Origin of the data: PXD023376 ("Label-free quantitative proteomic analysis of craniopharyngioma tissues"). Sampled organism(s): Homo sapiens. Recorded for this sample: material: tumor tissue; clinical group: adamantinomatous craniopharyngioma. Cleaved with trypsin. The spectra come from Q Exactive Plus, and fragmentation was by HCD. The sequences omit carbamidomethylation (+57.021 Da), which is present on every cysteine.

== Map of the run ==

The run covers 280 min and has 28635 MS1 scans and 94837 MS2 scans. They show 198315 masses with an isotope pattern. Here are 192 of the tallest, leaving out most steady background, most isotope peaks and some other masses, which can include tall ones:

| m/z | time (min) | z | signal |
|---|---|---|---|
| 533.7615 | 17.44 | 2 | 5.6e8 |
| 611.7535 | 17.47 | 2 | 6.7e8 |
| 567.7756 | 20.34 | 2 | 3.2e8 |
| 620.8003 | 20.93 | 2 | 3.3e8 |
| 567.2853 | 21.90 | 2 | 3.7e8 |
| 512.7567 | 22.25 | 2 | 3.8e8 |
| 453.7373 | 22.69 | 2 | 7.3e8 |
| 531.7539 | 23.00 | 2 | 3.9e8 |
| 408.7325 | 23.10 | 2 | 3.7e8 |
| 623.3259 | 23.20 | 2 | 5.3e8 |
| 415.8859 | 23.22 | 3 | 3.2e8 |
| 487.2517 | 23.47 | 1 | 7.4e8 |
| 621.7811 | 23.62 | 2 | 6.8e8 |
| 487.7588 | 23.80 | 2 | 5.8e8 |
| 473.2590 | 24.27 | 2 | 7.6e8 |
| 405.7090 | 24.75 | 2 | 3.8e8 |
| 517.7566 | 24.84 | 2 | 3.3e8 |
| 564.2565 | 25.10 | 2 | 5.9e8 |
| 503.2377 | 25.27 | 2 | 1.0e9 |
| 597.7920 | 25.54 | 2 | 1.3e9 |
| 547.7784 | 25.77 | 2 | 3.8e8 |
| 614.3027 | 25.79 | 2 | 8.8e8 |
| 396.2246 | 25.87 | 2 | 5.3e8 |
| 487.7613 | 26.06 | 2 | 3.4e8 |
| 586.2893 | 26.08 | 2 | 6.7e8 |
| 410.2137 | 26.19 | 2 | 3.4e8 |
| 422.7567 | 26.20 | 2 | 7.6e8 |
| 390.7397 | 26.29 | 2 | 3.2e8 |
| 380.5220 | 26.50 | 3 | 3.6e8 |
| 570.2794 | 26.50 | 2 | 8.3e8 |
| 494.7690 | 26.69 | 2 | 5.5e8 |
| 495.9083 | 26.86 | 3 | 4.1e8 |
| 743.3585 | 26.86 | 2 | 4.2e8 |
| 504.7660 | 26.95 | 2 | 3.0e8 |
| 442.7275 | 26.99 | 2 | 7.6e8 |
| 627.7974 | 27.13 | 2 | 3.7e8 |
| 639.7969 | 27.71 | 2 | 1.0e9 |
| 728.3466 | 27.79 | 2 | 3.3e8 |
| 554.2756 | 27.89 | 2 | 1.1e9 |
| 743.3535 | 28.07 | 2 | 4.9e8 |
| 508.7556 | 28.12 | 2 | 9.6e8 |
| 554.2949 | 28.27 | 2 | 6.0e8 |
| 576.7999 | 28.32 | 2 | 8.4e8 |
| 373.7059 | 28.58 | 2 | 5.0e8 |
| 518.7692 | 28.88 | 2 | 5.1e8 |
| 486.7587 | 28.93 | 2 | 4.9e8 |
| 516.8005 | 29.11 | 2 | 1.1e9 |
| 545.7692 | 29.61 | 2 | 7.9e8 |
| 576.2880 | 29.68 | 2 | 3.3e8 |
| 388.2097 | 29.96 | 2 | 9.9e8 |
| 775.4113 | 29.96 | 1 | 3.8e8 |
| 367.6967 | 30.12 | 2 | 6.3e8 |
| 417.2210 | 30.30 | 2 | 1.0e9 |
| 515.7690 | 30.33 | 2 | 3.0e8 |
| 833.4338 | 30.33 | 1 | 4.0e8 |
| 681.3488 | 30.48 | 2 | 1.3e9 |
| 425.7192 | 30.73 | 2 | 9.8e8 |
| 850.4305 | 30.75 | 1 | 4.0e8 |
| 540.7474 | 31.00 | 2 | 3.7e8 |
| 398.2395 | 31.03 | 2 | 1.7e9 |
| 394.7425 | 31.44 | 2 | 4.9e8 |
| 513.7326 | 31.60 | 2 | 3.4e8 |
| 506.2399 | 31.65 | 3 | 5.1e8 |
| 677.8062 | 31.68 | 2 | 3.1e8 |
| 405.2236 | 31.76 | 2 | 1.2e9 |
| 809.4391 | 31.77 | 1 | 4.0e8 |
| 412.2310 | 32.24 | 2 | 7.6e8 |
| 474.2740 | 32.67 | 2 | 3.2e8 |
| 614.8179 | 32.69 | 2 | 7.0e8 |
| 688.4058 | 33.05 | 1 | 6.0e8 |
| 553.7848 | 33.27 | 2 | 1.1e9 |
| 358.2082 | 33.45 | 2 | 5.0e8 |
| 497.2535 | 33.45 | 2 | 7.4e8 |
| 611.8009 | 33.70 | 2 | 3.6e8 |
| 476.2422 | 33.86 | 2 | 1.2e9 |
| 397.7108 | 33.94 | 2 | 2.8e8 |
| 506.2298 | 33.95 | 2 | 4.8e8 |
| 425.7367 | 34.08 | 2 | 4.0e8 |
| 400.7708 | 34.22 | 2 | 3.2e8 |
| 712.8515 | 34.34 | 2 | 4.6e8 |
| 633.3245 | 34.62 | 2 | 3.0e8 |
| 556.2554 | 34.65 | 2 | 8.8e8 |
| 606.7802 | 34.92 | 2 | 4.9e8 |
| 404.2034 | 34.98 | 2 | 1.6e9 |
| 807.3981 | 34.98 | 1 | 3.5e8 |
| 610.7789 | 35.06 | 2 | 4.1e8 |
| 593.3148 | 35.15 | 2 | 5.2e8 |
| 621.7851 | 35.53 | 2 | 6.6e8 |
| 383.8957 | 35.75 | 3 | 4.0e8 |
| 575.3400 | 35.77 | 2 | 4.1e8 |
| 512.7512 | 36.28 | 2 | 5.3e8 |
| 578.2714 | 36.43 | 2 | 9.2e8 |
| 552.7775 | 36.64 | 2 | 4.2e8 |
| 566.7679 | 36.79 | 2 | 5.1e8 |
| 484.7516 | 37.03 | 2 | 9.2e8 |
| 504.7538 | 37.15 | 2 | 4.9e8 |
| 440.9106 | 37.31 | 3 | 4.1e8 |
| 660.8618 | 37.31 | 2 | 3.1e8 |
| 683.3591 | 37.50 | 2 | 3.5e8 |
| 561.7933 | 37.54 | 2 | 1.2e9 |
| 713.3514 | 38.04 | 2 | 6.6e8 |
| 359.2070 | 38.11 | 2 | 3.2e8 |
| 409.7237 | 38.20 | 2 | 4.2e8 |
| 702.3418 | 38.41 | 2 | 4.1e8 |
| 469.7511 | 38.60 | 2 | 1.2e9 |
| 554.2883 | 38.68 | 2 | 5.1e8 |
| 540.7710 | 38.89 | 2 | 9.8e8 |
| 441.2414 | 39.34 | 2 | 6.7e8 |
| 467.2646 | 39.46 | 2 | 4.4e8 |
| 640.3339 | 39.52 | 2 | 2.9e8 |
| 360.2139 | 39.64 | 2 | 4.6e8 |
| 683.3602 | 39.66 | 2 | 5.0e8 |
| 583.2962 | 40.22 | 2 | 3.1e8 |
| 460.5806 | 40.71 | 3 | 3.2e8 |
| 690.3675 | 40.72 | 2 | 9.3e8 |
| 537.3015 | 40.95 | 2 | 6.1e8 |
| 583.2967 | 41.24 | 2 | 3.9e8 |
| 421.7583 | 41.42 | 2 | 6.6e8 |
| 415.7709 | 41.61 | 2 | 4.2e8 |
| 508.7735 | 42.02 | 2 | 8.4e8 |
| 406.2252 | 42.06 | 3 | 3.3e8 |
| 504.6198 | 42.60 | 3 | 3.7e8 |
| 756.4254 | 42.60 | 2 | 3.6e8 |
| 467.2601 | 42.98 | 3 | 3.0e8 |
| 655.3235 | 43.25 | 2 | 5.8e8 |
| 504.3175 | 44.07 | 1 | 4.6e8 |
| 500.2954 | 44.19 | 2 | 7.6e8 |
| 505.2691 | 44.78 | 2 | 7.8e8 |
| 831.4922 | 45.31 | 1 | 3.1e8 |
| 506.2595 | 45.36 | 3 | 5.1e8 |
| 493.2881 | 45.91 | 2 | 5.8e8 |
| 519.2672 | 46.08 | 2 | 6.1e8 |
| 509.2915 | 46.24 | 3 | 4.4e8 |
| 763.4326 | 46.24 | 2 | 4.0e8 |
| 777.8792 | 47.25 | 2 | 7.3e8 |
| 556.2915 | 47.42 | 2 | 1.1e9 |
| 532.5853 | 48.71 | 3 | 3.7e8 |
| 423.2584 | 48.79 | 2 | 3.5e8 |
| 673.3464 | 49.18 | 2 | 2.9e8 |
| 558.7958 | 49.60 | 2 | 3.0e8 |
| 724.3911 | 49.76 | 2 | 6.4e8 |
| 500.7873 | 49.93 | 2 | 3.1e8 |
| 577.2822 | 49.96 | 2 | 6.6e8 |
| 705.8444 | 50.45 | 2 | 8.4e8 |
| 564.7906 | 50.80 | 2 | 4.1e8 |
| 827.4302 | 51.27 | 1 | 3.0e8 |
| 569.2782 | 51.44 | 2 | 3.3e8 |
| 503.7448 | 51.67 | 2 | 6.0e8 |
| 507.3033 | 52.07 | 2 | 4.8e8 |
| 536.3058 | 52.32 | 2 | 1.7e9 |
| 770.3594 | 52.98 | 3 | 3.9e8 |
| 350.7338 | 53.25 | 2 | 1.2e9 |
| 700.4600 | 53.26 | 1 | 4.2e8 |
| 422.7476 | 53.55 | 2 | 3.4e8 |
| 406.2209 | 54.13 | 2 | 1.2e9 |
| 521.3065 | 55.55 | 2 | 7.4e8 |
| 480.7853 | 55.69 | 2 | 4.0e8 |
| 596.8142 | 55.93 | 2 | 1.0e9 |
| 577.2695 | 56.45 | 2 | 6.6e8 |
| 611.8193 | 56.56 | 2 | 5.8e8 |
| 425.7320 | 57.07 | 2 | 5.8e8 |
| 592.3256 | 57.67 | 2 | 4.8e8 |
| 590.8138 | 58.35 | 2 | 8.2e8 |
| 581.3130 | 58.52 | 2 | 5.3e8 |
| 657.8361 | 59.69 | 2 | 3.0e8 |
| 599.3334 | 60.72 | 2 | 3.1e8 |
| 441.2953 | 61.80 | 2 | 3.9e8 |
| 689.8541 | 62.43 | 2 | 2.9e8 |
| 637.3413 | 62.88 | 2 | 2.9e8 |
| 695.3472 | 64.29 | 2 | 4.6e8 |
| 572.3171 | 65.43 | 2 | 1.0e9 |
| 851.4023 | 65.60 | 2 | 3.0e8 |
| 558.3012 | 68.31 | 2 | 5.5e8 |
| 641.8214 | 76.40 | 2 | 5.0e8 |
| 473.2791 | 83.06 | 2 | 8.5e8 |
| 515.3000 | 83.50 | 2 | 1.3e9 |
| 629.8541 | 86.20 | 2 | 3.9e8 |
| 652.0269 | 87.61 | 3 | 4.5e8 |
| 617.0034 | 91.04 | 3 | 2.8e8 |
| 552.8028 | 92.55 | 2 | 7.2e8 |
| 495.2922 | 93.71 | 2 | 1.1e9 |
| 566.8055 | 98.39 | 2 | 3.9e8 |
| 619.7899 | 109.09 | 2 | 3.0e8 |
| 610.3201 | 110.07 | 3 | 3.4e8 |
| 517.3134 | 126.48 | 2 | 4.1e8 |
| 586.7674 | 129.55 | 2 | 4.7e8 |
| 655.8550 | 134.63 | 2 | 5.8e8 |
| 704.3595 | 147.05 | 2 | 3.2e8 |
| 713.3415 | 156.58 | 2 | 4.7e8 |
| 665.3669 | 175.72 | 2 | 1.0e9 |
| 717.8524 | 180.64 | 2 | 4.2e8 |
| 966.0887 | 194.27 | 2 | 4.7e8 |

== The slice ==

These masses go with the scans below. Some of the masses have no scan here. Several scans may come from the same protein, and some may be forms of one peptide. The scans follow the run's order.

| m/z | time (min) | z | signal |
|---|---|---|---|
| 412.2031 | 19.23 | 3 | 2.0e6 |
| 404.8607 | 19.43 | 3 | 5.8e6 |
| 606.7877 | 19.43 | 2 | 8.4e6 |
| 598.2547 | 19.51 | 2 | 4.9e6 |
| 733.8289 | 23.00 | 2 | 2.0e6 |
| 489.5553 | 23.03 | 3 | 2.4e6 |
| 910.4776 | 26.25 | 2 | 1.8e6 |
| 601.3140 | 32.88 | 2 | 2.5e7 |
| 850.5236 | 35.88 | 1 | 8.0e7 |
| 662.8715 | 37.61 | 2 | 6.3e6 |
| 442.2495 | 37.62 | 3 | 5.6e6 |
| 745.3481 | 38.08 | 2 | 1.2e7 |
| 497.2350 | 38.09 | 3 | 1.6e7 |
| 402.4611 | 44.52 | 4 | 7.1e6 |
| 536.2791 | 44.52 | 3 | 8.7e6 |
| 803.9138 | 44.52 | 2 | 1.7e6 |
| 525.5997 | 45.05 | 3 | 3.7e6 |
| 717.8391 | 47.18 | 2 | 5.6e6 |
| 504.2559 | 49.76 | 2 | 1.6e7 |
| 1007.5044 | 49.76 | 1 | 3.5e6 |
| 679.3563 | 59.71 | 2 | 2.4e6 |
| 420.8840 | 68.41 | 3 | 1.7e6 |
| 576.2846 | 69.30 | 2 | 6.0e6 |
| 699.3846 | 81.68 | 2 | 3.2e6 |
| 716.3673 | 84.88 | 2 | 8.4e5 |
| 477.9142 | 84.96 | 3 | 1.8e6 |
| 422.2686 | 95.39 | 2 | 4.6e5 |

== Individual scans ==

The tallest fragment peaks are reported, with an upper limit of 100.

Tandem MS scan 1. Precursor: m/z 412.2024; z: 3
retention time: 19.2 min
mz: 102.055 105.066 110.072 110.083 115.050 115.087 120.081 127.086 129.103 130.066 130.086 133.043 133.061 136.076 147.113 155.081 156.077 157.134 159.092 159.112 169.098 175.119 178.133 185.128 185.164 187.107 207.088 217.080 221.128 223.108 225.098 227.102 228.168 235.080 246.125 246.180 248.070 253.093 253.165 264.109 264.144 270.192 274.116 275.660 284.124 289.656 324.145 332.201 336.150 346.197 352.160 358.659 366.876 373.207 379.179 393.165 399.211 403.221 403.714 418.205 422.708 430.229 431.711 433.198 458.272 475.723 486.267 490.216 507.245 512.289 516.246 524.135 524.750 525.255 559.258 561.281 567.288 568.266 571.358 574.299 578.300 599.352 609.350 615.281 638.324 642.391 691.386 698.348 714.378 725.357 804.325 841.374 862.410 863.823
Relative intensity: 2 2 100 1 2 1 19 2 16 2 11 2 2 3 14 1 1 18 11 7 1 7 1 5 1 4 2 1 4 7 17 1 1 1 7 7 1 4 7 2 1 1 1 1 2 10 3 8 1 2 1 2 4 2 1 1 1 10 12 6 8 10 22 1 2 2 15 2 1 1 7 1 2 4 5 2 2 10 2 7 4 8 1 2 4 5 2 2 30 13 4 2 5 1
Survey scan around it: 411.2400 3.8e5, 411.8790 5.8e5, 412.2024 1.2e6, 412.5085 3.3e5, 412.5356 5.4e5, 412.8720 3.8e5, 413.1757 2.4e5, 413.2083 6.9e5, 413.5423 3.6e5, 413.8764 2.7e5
Fragment annotation:
m/z 110.07: Imm-H
m/z 431.71: y8^2
m/z 225.10: int(HS)
m/z 129.10: y1-H2O
m/z 147.11: y1
m/z 725.36: y7
m/z 159.09: Imm-W
m/z 130.09: y1-NH3
m/z 430.23: y4
m/z 568.27: y10^2
m/z 422.71: y8-H2O^2
m/z 159.11: a2
m/z 246.13: int(SW-CO)
m/z 559.26: y10-H2O^2
m/z 638.32: y6
m/z 187.11: b2
m/z 324.15: int(WH)
m/z 524.75: y9^2
m/z 207.09: int(HS-H2O)
m/z 102.06: Imm-E
m/z 284.12: int(GPE)
m/z 373.21: y3
m/z 567.29: y5
m/z 130.07: y2-NH3^2
m/z 127.09: int(GP-CO)
m/z 379.18: y10^3
m/z 274.12: int(SW)
m/z 155.08: int(GP)
m/z 227.10: int(PE)
m/z 169.10: b2-H2O
Match: VSWHSAHGPEK
Probability correct: 0.99
Close rivals: none
Source protein: Collagen alpha-1(VII) chain (COL7A1, Q02388)

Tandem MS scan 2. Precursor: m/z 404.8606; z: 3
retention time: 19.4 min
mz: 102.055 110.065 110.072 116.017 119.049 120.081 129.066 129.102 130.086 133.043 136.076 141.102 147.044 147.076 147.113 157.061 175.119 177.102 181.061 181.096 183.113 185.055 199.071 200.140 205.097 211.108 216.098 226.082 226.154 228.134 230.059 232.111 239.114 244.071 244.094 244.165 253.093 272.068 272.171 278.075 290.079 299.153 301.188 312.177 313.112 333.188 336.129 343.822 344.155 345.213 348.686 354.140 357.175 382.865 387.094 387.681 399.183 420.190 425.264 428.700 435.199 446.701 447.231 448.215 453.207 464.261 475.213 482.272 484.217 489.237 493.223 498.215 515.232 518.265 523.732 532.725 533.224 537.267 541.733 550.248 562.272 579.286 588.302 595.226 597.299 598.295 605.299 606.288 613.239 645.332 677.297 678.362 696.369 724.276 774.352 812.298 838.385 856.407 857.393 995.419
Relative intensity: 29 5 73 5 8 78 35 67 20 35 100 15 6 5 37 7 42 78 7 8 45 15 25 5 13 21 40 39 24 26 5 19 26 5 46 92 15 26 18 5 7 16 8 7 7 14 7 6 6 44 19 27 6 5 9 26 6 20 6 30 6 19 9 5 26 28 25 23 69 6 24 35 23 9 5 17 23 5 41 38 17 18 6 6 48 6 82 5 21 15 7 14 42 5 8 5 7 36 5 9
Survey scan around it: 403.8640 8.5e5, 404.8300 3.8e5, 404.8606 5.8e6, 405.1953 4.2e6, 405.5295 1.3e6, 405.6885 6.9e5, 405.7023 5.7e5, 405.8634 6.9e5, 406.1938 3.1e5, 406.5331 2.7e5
Fragment annotation:
m/z 244.17: y2
m/z 110.07: Imm-H
m/z 484.22: y8-H2O^2
m/z 129.10: y1-H2O
m/z 597.30: y5
m/z 345.21: y3
m/z 696.37: y6
m/z 541.73: y9-NH3^2
m/z 550.25: y9^2
m/z 147.11: y1
m/z 856.41: y7
m/z 133.04: Imm-C(cam)
m/z 428.70: y7^2
m/z 102.06: Imm-E
m/z 464.26: y4-H2O
m/z 354.14: int(DHT)
m/z 228.13: b2
m/z 453.21: int(VDHT)
m/z 493.22: y8^2
m/z 226.15: y2-H2O
m/z 482.27: y4
m/z 211.11: b2-NH3
m/z 130.09: y1-NH3
m/z 420.19: y7-NH3^2
m/z 348.69: y6^2
m/z 579.29: y5-H2O
m/z 299.15: y5^2
m/z 678.36: y6-H2O
m/z 336.13: int(DHT-H2O)
m/z 838.39: y7-H2O
m/z 399.18: precursor-NH3^3
m/z 357.18: b3
m/z 200.14: a2
Match: LNECVDHTPK
Probability correct: 0.99
Close rivals: none
Source protein: Glutathione S-transferase omega-1 (GSTO1, P78417)
Likely also present: GFSANSAR, charge 2, m/z 405.20; its peaks: y1 175.12, b2 205.10, y3 333.19, y4 447.23, y5 518.27, y6 605.30

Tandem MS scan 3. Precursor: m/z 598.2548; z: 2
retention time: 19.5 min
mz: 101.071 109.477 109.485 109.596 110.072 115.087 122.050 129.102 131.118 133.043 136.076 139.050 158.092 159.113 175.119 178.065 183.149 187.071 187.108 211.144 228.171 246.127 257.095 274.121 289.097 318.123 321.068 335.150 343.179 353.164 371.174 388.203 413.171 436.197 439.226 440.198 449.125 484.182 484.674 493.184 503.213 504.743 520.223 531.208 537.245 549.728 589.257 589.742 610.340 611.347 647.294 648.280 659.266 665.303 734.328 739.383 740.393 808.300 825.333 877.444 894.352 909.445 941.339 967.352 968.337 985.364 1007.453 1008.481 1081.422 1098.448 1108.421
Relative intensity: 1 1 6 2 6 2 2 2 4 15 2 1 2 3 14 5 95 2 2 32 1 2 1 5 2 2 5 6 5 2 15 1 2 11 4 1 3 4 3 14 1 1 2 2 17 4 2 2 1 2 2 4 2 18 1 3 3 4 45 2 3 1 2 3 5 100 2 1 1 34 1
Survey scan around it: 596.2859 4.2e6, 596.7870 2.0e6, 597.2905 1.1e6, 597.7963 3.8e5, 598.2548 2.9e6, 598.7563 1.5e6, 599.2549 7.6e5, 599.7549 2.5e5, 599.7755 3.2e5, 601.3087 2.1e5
Fragment annotation:
m/z 985.36: y7
m/z 183.15: a2
m/z 825.33: y6
m/z 1098.45: y8
m/z 211.14: b2
m/z 665.30: y5
m/z 537.25: y4
m/z 371.17: b3
m/z 133.04: Imm-C(cam)
m/z 493.18: y7^2
m/z 175.12: y1
m/z 436.20: y3
m/z 335.15: y2
m/z 321.07: int(CC)
m/z 968.34: y7-NH3
m/z 343.18: a3
m/z 274.12: int(LC)
m/z 648.28: y5-NH3
m/z 484.18: y7-H2O^2
m/z 549.73: y8^2
m/z 808.30: y6-NH3
m/z 484.67: y7-NH3^2
m/z 449.13: int(CCQ)
m/z 967.35: y7-H2O
m/z 318.12: y2-NH3
m/z 246.13: int(LC-CO)
m/z 413.17: y6^2
m/z 531.21: b4
m/z 647.29: y5-H2O
m/z 589.74: precursor-NH3^2
m/z 659.27: b5
m/z 353.16: b3-H2O
m/z 158.09: y1-NH3
m/z 289.10: int(CQ)
m/z 520.22: y4-NH3
m/z 503.21: a4
m/z 101.07: Imm-Q
m/z 1081.42: y8-NH3
Match: PLCCQTTCR
Probability correct: 0.90
Close rivals: none

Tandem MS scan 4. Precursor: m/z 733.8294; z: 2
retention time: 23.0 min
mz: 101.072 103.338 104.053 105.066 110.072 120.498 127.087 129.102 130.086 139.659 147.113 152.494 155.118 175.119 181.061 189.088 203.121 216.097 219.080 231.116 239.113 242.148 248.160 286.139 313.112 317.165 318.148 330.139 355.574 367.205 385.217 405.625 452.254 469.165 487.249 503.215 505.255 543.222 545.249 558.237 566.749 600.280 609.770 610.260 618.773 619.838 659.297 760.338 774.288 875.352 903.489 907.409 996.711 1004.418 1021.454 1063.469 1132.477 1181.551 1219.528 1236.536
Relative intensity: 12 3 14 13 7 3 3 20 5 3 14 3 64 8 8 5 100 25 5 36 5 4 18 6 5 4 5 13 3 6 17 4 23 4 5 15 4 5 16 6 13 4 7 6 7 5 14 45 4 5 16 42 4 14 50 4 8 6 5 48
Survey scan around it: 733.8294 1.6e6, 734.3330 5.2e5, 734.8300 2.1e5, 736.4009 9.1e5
Fragment annotation:
m/z 203.12: a2
m/z 1021.45: y8
m/z 1236.54: y10
m/z 760.34: y6
m/z 907.41: y7
m/z 231.12: b2
m/z 216.10: int(SQ)
m/z 129.10: y1-H2O
m/z 248.16: y2
m/z 385.22: y3
m/z 545.25: y4
m/z 1004.42: y8-NH3
m/z 659.30: y5
m/z 104.05: Imm-M
m/z 147.11: y1
m/z 330.14: int(SQN)
m/z 566.75: y9-NH3^2
m/z 101.07: Imm-Q
m/z 1132.48: y9-NH3
m/z 618.77: y10^2
m/z 609.77: y10-H2O^2
m/z 110.07: Imm-H
m/z 367.21: y3-H2O
m/z 318.15: b3
m/z 219.08: int(MS)
m/z 543.22: b5-NH3
m/z 130.09: y1-NH3
m/z 239.11: int(HT)
Match: VMSQNFTNCHTK
Probability correct: 0.99
Close rivals: none
Source protein: Ras GTPase-activating protein-binding protein 1 (G3BP1, Q13283)

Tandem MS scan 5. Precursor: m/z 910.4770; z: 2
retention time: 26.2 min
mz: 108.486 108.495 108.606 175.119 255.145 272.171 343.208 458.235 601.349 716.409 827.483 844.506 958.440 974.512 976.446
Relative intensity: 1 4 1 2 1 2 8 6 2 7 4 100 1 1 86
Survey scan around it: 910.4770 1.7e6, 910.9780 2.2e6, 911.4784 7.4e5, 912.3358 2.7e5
Fragment annotation:
m/z 844.51: y7
m/z 976.45: b8
m/z 716.41: y12^2
m/z 827.48: y7-NH3
m/z 175.12: y1
m/z 958.44: b8-H2O
Match: VCEETFIPGQSLKRR
Probability correct: 0.60
Close rivals: none
Source protein: Paternally-expressed gene 3 protein (PEG3, Q9GZU2), if the peptide is right

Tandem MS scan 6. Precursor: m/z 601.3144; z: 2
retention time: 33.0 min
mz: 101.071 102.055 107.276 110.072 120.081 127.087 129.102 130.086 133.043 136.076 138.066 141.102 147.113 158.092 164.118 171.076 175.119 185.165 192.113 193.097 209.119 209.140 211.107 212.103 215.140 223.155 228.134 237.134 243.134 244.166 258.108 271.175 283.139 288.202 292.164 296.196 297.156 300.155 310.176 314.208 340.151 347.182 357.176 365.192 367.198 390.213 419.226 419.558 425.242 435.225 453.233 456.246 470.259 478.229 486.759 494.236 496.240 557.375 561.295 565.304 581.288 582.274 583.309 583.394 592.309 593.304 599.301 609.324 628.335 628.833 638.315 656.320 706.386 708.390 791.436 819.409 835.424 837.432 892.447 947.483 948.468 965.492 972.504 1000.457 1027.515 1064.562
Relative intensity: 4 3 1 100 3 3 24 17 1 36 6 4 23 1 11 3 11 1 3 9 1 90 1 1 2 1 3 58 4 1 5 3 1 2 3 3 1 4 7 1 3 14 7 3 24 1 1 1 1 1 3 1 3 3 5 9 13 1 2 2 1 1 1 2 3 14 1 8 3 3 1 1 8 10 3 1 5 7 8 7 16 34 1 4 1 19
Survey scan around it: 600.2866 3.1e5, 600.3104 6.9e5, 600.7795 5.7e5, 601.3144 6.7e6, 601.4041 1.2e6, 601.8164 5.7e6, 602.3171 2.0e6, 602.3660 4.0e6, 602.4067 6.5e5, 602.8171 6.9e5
Fragment annotation:
m/z 110.07: Imm-H
m/z 593.30: y5
m/z 347.18: b3-H2O
m/z 496.24: b4
m/z 175.12: y1
m/z 706.39: y6
m/z 609.32: b5
m/z 837.43: y7
m/z 592.31: precursor-H2O^2
m/z 478.23: b4-H2O
m/z 365.19: b3
m/z 228.13: b2
m/z 419.23: y7^2
m/z 819.41: y7-H2O
m/z 1027.52: b9
m/z 158.09: y1-NH3
m/z 211.11: b2-NH3
m/z 297.16: y5^2
Match: LNHMLAM[Oxidation]LSR
Probability correct: 0.95
Close rivals: none
Source protein: Protein FAM83D (FAM83D, Q9H4H8)

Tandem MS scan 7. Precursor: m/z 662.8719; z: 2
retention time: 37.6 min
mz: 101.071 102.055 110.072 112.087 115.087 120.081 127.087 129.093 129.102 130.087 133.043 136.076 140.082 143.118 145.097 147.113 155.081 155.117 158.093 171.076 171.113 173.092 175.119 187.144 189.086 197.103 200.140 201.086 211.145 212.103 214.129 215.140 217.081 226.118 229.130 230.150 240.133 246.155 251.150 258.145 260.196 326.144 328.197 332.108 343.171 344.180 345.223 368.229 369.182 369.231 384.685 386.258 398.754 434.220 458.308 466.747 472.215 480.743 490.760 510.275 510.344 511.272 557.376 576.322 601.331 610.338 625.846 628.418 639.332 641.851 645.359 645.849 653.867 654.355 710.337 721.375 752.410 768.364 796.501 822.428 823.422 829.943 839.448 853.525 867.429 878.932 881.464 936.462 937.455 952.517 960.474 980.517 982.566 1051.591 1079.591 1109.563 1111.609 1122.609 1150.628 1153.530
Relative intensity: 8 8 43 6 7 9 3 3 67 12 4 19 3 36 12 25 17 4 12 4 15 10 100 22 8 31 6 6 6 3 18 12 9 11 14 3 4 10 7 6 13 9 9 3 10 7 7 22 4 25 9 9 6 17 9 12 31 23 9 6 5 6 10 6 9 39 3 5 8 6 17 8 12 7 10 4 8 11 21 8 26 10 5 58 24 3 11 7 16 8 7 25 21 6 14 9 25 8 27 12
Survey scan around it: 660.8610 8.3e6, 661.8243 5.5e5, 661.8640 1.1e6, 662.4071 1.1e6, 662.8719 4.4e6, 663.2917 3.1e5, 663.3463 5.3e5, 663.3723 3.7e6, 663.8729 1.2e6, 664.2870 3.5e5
Fragment annotation:
m/z 175.12: y1
m/z 853.53: y9
m/z 143.12: int(AV-CO)
m/z 197.10: b2-NH3
m/z 472.22: b4
m/z 1150.63: b12
m/z 1111.61: y11
m/z 980.52: b10
m/z 867.43: b9
m/z 796.50: y8
m/z 982.57: y10
m/z 214.13: b2
m/z 155.08: int(GP)
m/z 434.22: b9^2
m/z 171.11: int(AV)
m/z 229.13: y2-NH3
m/z 1079.59: b11
m/z 158.09: y1-NH3
m/z 653.87: precursor-H2O^2
m/z 768.36: b8
m/z 226.12: int(GPA)
m/z 246.16: y2
m/z 343.17: b3
m/z 557.38: y5
m/z 384.69: b8^2
m/z 328.20: y3-NH3
m/z 490.76: b10^2
m/z 326.14: b3-NH3
m/z 458.31: y4
m/z 952.52: a10
m/z 102.06: Imm-E
m/z 654.36: precursor-NH3^2
m/z 345.22: y3
m/z 1051.59: a11
m/z 112.09: Imm-R-NH3
m/z 398.75: y8^2
m/z 628.42: y6
m/z 240.13: int(PAA)
m/z 127.09: int(GP-CO)
m/z 625.85: y12-NH3^2
Match: GREEGPAAVIVAR
Probability correct: 0.99
Close rivals: none
Source protein: Collagen alpha-1(VII) chain (COL7A1, Q02388)

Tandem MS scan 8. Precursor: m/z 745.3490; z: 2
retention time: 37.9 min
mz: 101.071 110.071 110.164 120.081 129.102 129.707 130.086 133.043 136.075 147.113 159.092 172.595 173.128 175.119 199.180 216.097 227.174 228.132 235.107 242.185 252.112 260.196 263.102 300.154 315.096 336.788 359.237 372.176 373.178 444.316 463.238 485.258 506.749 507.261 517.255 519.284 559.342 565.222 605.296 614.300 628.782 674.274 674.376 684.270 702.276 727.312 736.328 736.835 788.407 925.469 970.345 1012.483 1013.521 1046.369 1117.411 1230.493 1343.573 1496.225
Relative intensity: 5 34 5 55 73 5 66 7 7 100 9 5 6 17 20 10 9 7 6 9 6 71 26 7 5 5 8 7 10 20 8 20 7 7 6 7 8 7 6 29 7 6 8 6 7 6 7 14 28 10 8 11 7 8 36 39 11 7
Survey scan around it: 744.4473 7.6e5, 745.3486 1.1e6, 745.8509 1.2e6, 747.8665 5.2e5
Fragment annotation:
m/z 147.11: y1
m/z 129.10: y1-H2O
m/z 260.20: y2
m/z 130.09: y1-NH3
m/z 120.08: Imm-F
m/z 1230.49: b11
m/z 1117.41: b10
m/z 110.07: Imm-H
m/z 614.30: y11^2
m/z 788.41: y7
m/z 263.10: b2
m/z 199.18: int(LL-CO)
m/z 444.32: y4
m/z 736.84: precursor-NH3^2
m/z 1343.57: b12
m/z 216.10: int(TN)
m/z 925.47: y8
m/z 227.17: int(LL)
m/z 242.19: y2-H2O
m/z 674.38: y6
m/z 1046.37: b9
m/z 559.34: y5
m/z 463.24: y8^2
m/z 702.28: b6
m/z 565.22: b5
m/z 506.75: y9^2
m/z 300.15: int(DAL)
m/z 605.30: y11-H2O^2
m/z 684.27: b6-H2O
m/z 235.11: a2
Match: FDTNSHNDDALLK
Probability correct: 0.99
Close rivals: none
Source protein: Somatotropin (GH1, P01241)

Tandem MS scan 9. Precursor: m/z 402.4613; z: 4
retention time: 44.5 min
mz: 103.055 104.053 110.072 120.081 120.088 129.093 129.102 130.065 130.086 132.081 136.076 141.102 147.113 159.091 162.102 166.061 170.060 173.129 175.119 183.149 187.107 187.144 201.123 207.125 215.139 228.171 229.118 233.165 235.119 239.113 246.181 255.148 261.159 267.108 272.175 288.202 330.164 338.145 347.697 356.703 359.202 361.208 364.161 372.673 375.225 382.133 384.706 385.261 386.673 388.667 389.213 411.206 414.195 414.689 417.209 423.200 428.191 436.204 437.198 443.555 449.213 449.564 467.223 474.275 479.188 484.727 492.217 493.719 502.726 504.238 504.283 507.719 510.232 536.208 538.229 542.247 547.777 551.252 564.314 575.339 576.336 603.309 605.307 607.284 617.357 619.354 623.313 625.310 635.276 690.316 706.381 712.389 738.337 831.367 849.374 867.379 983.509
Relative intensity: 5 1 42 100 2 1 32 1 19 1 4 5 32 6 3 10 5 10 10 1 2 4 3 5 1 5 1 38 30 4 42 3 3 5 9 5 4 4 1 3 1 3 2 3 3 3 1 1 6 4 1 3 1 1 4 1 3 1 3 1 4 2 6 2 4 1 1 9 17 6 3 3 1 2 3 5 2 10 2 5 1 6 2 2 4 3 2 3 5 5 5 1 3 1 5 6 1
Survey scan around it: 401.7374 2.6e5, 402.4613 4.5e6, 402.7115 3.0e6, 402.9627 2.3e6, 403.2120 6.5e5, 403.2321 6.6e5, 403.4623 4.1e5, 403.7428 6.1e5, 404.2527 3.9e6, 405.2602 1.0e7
Fragment annotation:
m/z 120.08: Imm-F
m/z 110.07: Imm-H
m/z 246.18: y2
m/z 233.17: a2
m/z 147.11: y1
m/z 129.10: y1-H2O
m/z 235.12: int(PH)
m/z 130.09: y1-NH3
m/z 467.22: int(HTID)
m/z 207.13: int(PH-CO)
m/z 575.34: y5
m/z 228.17: y2-H2O
m/z 635.28: int(PHEN[Deamidated]GV)
m/z 267.11: int(HE)
m/z 330.16: int(TID)
m/z 417.21: y11^3
m/z 239.11: int(HT)
m/z 187.14: int(TI-CO)
m/z 479.19: int(PHEN[Deamidated])
m/z 625.31: y11^2
m/z 361.21: y3
m/z 382.13: int(HEN[Deamidated])
m/z 261.16: b2
m/z 201.12: int(ID-CO)
m/z 356.70: y6^2
m/z 449.56: y12^3
m/z 364.16: int(PHE)
m/z 536.21: int(PHEN[Deamidated]G)
m/z 547.78: y10-H2O^2
m/z 347.70: y6-H2O^2
m/z 229.12: int(ID)
m/z 215.14: int(TI)
m/z 983.51: y9
Match: FIPHEN[Deamidated]GVHTIDVK
Probability correct: 0.95
Close rivals: none
Source protein: Filamin-B (FLNB, O75369)

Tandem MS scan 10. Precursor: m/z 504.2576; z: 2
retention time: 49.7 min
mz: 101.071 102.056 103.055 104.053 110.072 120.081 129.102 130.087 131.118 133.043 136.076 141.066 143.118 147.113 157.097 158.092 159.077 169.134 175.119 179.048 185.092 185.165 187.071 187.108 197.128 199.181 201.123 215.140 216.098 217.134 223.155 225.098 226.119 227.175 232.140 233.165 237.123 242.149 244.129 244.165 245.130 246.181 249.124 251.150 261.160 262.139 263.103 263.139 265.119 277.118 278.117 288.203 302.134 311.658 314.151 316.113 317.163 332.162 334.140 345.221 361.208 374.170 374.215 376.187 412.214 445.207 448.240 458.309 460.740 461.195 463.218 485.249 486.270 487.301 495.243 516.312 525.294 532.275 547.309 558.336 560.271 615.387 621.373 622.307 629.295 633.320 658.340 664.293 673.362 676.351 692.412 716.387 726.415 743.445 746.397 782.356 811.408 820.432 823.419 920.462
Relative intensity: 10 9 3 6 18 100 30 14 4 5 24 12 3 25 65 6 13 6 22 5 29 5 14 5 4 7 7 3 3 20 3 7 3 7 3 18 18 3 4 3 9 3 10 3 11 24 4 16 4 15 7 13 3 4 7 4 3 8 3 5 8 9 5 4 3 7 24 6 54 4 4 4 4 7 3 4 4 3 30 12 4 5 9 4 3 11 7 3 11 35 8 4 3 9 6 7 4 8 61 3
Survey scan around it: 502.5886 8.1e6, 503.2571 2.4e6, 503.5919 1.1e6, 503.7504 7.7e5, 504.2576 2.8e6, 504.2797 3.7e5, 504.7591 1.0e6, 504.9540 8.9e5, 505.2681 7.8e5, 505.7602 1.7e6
Fragment annotation:
m/z 120.08: Imm-F
m/z 157.10: a2
m/z 823.42: y7
m/z 460.74: y8^2
m/z 676.35: y6
m/z 129.10: y1-H2O
m/z 547.31: y5
m/z 185.09: b2
m/z 147.11: y1
m/z 448.24: y4
m/z 262.14: y2
m/z 217.13: int(PF-CO)
m/z 277.12: int(FE)
m/z 130.09: y1-NH3
m/z 249.12: int(FE-CO)
m/z 245.13: int(PF)
m/z 374.17: int(PFE)
m/z 102.06: Imm-E
m/z 332.16: b3
m/z 361.21: y3
m/z 658.34: y6-H2O
m/z 314.15: b3-H2O
m/z 187.11: int(VS)
m/z 560.27: b5
m/z 463.22: int(FEVS)
m/z 244.13: y2-H2O
m/z 376.19: int(FEV)
m/z 412.21: y7^2
m/z 532.28: a5
m/z 302.13: int(SVD)
m/z 629.30: b6-H2O
Match: SPFEVSVDK
Probability correct: 0.99
Close rivals: none
Source protein: Filamin-B (FLNB, O75369)

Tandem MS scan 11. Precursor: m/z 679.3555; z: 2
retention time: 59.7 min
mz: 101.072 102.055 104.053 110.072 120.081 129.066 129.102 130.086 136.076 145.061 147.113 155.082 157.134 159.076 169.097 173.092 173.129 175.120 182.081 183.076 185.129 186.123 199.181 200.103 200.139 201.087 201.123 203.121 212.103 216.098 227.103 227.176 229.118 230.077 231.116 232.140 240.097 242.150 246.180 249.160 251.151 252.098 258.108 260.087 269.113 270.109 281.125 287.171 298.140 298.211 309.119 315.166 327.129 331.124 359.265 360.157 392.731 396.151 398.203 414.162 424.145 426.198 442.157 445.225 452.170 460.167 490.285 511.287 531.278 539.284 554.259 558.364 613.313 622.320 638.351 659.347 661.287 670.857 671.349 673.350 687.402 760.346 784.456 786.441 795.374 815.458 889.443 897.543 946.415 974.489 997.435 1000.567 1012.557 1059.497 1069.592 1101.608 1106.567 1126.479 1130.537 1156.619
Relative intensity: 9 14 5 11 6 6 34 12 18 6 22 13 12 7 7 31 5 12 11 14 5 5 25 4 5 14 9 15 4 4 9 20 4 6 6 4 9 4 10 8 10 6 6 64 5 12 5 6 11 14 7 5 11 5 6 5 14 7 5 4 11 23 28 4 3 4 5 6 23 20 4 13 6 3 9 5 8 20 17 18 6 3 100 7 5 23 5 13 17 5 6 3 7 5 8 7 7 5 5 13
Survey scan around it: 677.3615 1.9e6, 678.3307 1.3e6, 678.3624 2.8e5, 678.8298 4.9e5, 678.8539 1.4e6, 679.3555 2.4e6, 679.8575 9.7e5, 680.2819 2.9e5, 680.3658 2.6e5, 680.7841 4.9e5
Fragment annotation: none
Match: unknown

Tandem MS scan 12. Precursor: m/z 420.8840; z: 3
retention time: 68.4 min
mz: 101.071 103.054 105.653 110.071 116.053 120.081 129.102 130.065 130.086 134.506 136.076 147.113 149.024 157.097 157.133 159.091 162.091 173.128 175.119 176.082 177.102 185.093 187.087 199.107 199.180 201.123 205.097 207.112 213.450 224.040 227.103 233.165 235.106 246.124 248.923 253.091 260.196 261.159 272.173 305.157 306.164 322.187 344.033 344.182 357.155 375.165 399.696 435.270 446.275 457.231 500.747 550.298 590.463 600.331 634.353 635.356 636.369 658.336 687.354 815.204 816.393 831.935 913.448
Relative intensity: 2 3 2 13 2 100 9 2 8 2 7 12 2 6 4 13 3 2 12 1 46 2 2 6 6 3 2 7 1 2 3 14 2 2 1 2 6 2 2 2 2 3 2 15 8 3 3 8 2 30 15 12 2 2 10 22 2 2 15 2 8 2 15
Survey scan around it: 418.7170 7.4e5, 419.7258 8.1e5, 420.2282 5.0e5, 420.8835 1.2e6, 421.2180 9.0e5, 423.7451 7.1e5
Fragment annotation:
m/z 120.08: Imm-F
m/z 457.23: y7^2
m/z 500.75: y8^2
m/z 687.35: y5
m/z 344.18: y5^2
m/z 913.45: y7
m/z 233.17: a2
m/z 110.07: Imm-H
m/z 175.12: y1
m/z 550.30: y4
m/z 435.27: y3
m/z 816.39: y6
m/z 207.11: int(FS-CO)
m/z 199.11: int(PE-CO)
m/z 157.10: int(SP-CO)
m/z 322.19: y2
m/z 399.70: y6-H2O^2
m/z 227.10: int(PE)
m/z 235.11: int(FS)
m/z 261.16: b2
m/z 305.16: y2-NH3
m/z 185.09: int(SP)
m/z 253.09: int(HD)
Match: IFSPEHDIFR
Probability correct: 0.99
Close rivals: none
Source protein: Long-chain specific acyl-CoA dehydrogenase, mitochondrial (ACADL, P28330)

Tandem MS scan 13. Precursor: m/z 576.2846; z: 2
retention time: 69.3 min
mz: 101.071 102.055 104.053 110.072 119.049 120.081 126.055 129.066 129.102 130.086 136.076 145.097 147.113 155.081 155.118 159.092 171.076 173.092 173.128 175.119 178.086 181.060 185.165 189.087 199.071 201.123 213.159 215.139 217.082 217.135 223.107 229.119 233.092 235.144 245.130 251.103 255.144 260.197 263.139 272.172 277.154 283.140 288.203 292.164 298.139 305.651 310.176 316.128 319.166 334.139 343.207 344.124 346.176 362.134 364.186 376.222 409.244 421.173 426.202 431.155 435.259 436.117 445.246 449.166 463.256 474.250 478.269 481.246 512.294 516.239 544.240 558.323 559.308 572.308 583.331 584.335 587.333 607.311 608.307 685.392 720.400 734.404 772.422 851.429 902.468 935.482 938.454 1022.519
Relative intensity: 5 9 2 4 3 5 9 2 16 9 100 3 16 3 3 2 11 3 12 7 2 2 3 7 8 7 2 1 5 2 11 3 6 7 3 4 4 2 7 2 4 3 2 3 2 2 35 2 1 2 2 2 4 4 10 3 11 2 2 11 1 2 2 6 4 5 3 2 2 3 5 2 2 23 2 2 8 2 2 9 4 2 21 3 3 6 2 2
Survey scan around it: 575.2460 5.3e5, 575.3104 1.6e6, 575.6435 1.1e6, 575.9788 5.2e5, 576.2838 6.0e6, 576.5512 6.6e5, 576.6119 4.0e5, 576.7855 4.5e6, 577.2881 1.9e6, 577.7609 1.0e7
Fragment annotation:
m/z 136.08: Imm-Y
m/z 310.18: y2
m/z 572.31: y4
m/z 772.42: y6
m/z 147.11: y1
m/z 129.10: y1-H2O
m/z 173.13: int(SI-CO)
m/z 409.24: y3
m/z 223.11: int(SY-CO)
m/z 364.19: int(YSI)
m/z 102.06: a1
m/z 130.09: y1-NH3
m/z 685.39: y5
m/z 199.07: b2-H2O
m/z 263.14: int(YV)
m/z 201.12: int(SI)
m/z 189.09: a2
m/z 235.14: int(YV-CO)
m/z 449.17: b4-H2O
m/z 935.48: y7
m/z 233.09: int(SY-H2O)
m/z 217.08: b2
m/z 277.15: int(IY)
m/z 463.26: int(SIYV)
m/z 251.10: int(SY)
m/z 362.13: b3-H2O
m/z 346.18: int(YSI-H2O)
m/z 292.16: y2-H2O
m/z 376.22: int(IYV)
m/z 1022.52: y8
m/z 426.20: int(YVY)
Match: ESYSIYVYK
Probability correct: 0.99
Close rivals: none
Source protein: Histone H2B type 1-J (H2BC11, P06899) (or a close relative)

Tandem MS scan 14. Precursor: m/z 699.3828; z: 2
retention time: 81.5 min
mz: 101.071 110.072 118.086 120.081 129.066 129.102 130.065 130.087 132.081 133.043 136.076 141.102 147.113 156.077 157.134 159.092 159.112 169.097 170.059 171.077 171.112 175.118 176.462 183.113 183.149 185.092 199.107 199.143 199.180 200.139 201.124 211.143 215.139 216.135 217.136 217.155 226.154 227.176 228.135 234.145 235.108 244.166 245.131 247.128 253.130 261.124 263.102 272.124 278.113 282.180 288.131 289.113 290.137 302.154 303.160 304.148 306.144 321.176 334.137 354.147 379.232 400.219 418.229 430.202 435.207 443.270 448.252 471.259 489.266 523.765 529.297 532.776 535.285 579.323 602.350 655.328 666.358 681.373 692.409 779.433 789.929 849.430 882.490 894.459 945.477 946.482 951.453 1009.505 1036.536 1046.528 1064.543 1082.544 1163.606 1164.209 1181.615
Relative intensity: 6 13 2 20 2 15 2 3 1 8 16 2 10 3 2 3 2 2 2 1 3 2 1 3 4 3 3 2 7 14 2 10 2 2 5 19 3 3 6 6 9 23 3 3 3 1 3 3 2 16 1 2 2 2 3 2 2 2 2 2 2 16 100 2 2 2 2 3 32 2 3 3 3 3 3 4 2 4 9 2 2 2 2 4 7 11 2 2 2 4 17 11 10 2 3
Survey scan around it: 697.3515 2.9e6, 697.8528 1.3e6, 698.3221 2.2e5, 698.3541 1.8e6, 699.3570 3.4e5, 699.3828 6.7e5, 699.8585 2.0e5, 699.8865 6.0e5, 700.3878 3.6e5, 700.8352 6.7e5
Fragment annotation: none
Match: unknown

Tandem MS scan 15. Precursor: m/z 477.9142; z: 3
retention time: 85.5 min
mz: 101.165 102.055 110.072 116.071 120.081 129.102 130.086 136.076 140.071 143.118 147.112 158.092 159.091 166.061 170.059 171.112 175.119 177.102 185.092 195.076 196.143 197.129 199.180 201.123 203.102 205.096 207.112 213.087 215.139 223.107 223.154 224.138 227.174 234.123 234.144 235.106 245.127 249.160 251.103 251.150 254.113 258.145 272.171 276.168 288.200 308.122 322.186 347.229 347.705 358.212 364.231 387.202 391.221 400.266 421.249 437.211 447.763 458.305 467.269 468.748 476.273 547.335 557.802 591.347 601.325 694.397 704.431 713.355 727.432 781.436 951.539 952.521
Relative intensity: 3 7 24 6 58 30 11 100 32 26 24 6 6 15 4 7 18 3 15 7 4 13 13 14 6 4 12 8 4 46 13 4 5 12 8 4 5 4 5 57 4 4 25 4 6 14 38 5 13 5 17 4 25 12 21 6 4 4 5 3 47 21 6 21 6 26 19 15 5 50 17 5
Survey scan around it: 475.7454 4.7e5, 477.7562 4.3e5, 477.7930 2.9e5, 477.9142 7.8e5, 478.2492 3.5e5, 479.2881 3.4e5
Fragment annotation:
m/z 136.08: Imm-Y
m/z 120.08: Imm-F
m/z 781.44: y6
m/z 476.27: y8^2
m/z 223.11: int(SY-CO)
m/z 143.12: int(GL-CO)
m/z 694.40: y5
m/z 391.22: y6^2
m/z 272.17: y2
m/z 547.34: y4
m/z 175.12: y1
m/z 951.54: y8
m/z 308.12: int(SYG)
m/z 201.12: int(LS)
m/z 347.71: y5^2
m/z 400.27: y3
m/z 207.11: int(SF-CO)
m/z 213.09: b2-H2O
m/z 102.06: a1
m/z 171.11: int(GL)
m/z 557.80: y9^2
m/z 601.33: y10^2
m/z 203.10: a2
m/z 158.09: y1-NH3
m/z 251.10: int(SY)
m/z 467.27: y8-H2O^2
m/z 258.15: int(GLS)
m/z 447.76: y7^2
m/z 276.17: int(FK)
m/z 235.11: int(SF)
Match: ETSYGLSFFKPR
Probability correct: 0.99
Close rivals: none
Source protein: Sorting and assembly machinery component 50 homolog (SAMM50, Q9Y512)

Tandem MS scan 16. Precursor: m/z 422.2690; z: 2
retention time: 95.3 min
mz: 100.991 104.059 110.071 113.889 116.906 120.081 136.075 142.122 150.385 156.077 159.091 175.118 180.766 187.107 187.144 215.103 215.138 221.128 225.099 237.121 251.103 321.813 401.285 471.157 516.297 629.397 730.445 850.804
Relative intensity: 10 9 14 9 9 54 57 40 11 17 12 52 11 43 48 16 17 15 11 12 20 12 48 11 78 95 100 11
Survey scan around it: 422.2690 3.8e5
Fragment annotation:
m/z 730.45: y6
m/z 629.40: y5
m/z 175.12: y1
m/z 401.29: y3
m/z 187.14: a2
m/z 215.14: b2
Match: ITLDLIR
Probability correct: 0.70
Close rivals: none
Source protein: S1 RNA-binding domain-containing protein 1 (SRBD1, Q8N5C6), if the peptide is right

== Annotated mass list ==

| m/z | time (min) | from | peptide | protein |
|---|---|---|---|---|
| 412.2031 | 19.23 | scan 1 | VSWHSAHGPEK | COL7A1 |
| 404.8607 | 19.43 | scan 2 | LNECVDHTPK | GSTO1 |
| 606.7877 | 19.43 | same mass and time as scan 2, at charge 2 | LNECVDHTPK | GSTO1 |
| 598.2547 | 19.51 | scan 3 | PLCCQTTCR | - |
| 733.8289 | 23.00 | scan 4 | VMSQNFTNCHTK | G3BP1 |
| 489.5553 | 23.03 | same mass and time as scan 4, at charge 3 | VMSQNFTNCHTK | G3BP1 |
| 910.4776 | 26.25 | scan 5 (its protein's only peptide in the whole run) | VCEETFIPGQSLKRR (uncertain) | PEG3, if the peptide is right (rests on one peptide) |
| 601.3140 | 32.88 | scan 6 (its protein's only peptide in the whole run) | LNHMLAM[Oxidation]LSR | FAM83D (rests on one peptide) |
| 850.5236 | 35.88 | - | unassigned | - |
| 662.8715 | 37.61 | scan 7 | GREEGPAAVIVAR | COL7A1 |
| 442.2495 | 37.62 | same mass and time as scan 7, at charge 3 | GREEGPAAVIVAR | COL7A1 |
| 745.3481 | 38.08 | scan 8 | FDTNSHNDDALLK | GH1 |
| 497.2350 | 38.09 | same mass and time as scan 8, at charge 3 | FDTNSHNDDALLK | GH1 |
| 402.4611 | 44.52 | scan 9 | FIPHEN[Deamidated]GVHTIDVK | FLNB |
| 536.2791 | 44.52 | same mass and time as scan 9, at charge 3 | FIPHEN[Deamidated]GVHTIDVK | FLNB |
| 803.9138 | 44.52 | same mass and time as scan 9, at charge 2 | FIPHEN[Deamidated]GVHTIDVK | FLNB |
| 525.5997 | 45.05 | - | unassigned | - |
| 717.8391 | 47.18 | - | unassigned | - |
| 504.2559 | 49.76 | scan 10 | SPFEVSVDK | FLNB |
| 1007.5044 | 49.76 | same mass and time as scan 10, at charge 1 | SPFEVSVDK | FLNB |
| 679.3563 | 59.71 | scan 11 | unassigned | - |
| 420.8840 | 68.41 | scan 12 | IFSPEHDIFR | ACADL |
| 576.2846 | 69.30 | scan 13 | ESYSIYVYK | H2BC11 (or a close relative) |
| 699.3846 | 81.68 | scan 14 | unassigned | - |
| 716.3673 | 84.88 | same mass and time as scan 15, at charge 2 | ETSYGLSFFKPR | SAMM50 |
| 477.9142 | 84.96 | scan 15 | ETSYGLSFFKPR | SAMM50 |
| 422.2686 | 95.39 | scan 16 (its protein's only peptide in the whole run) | ITLDLIR (uncertain) | SRBD1, if the peptide is right (rests on one peptide) |

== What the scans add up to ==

- Scans 1 and 7: 2 peptides of Collagen alpha-1(VII) chain (COL7A1, Q02388). These scans cover residues 670-682 and 717-727 of its 2944 residues.
- Scans 9 and 10: 2 peptides of Filamin-B (FLNB, O75369). These scans cover residues 341-349 and 2347-2360 of its 2602 residues.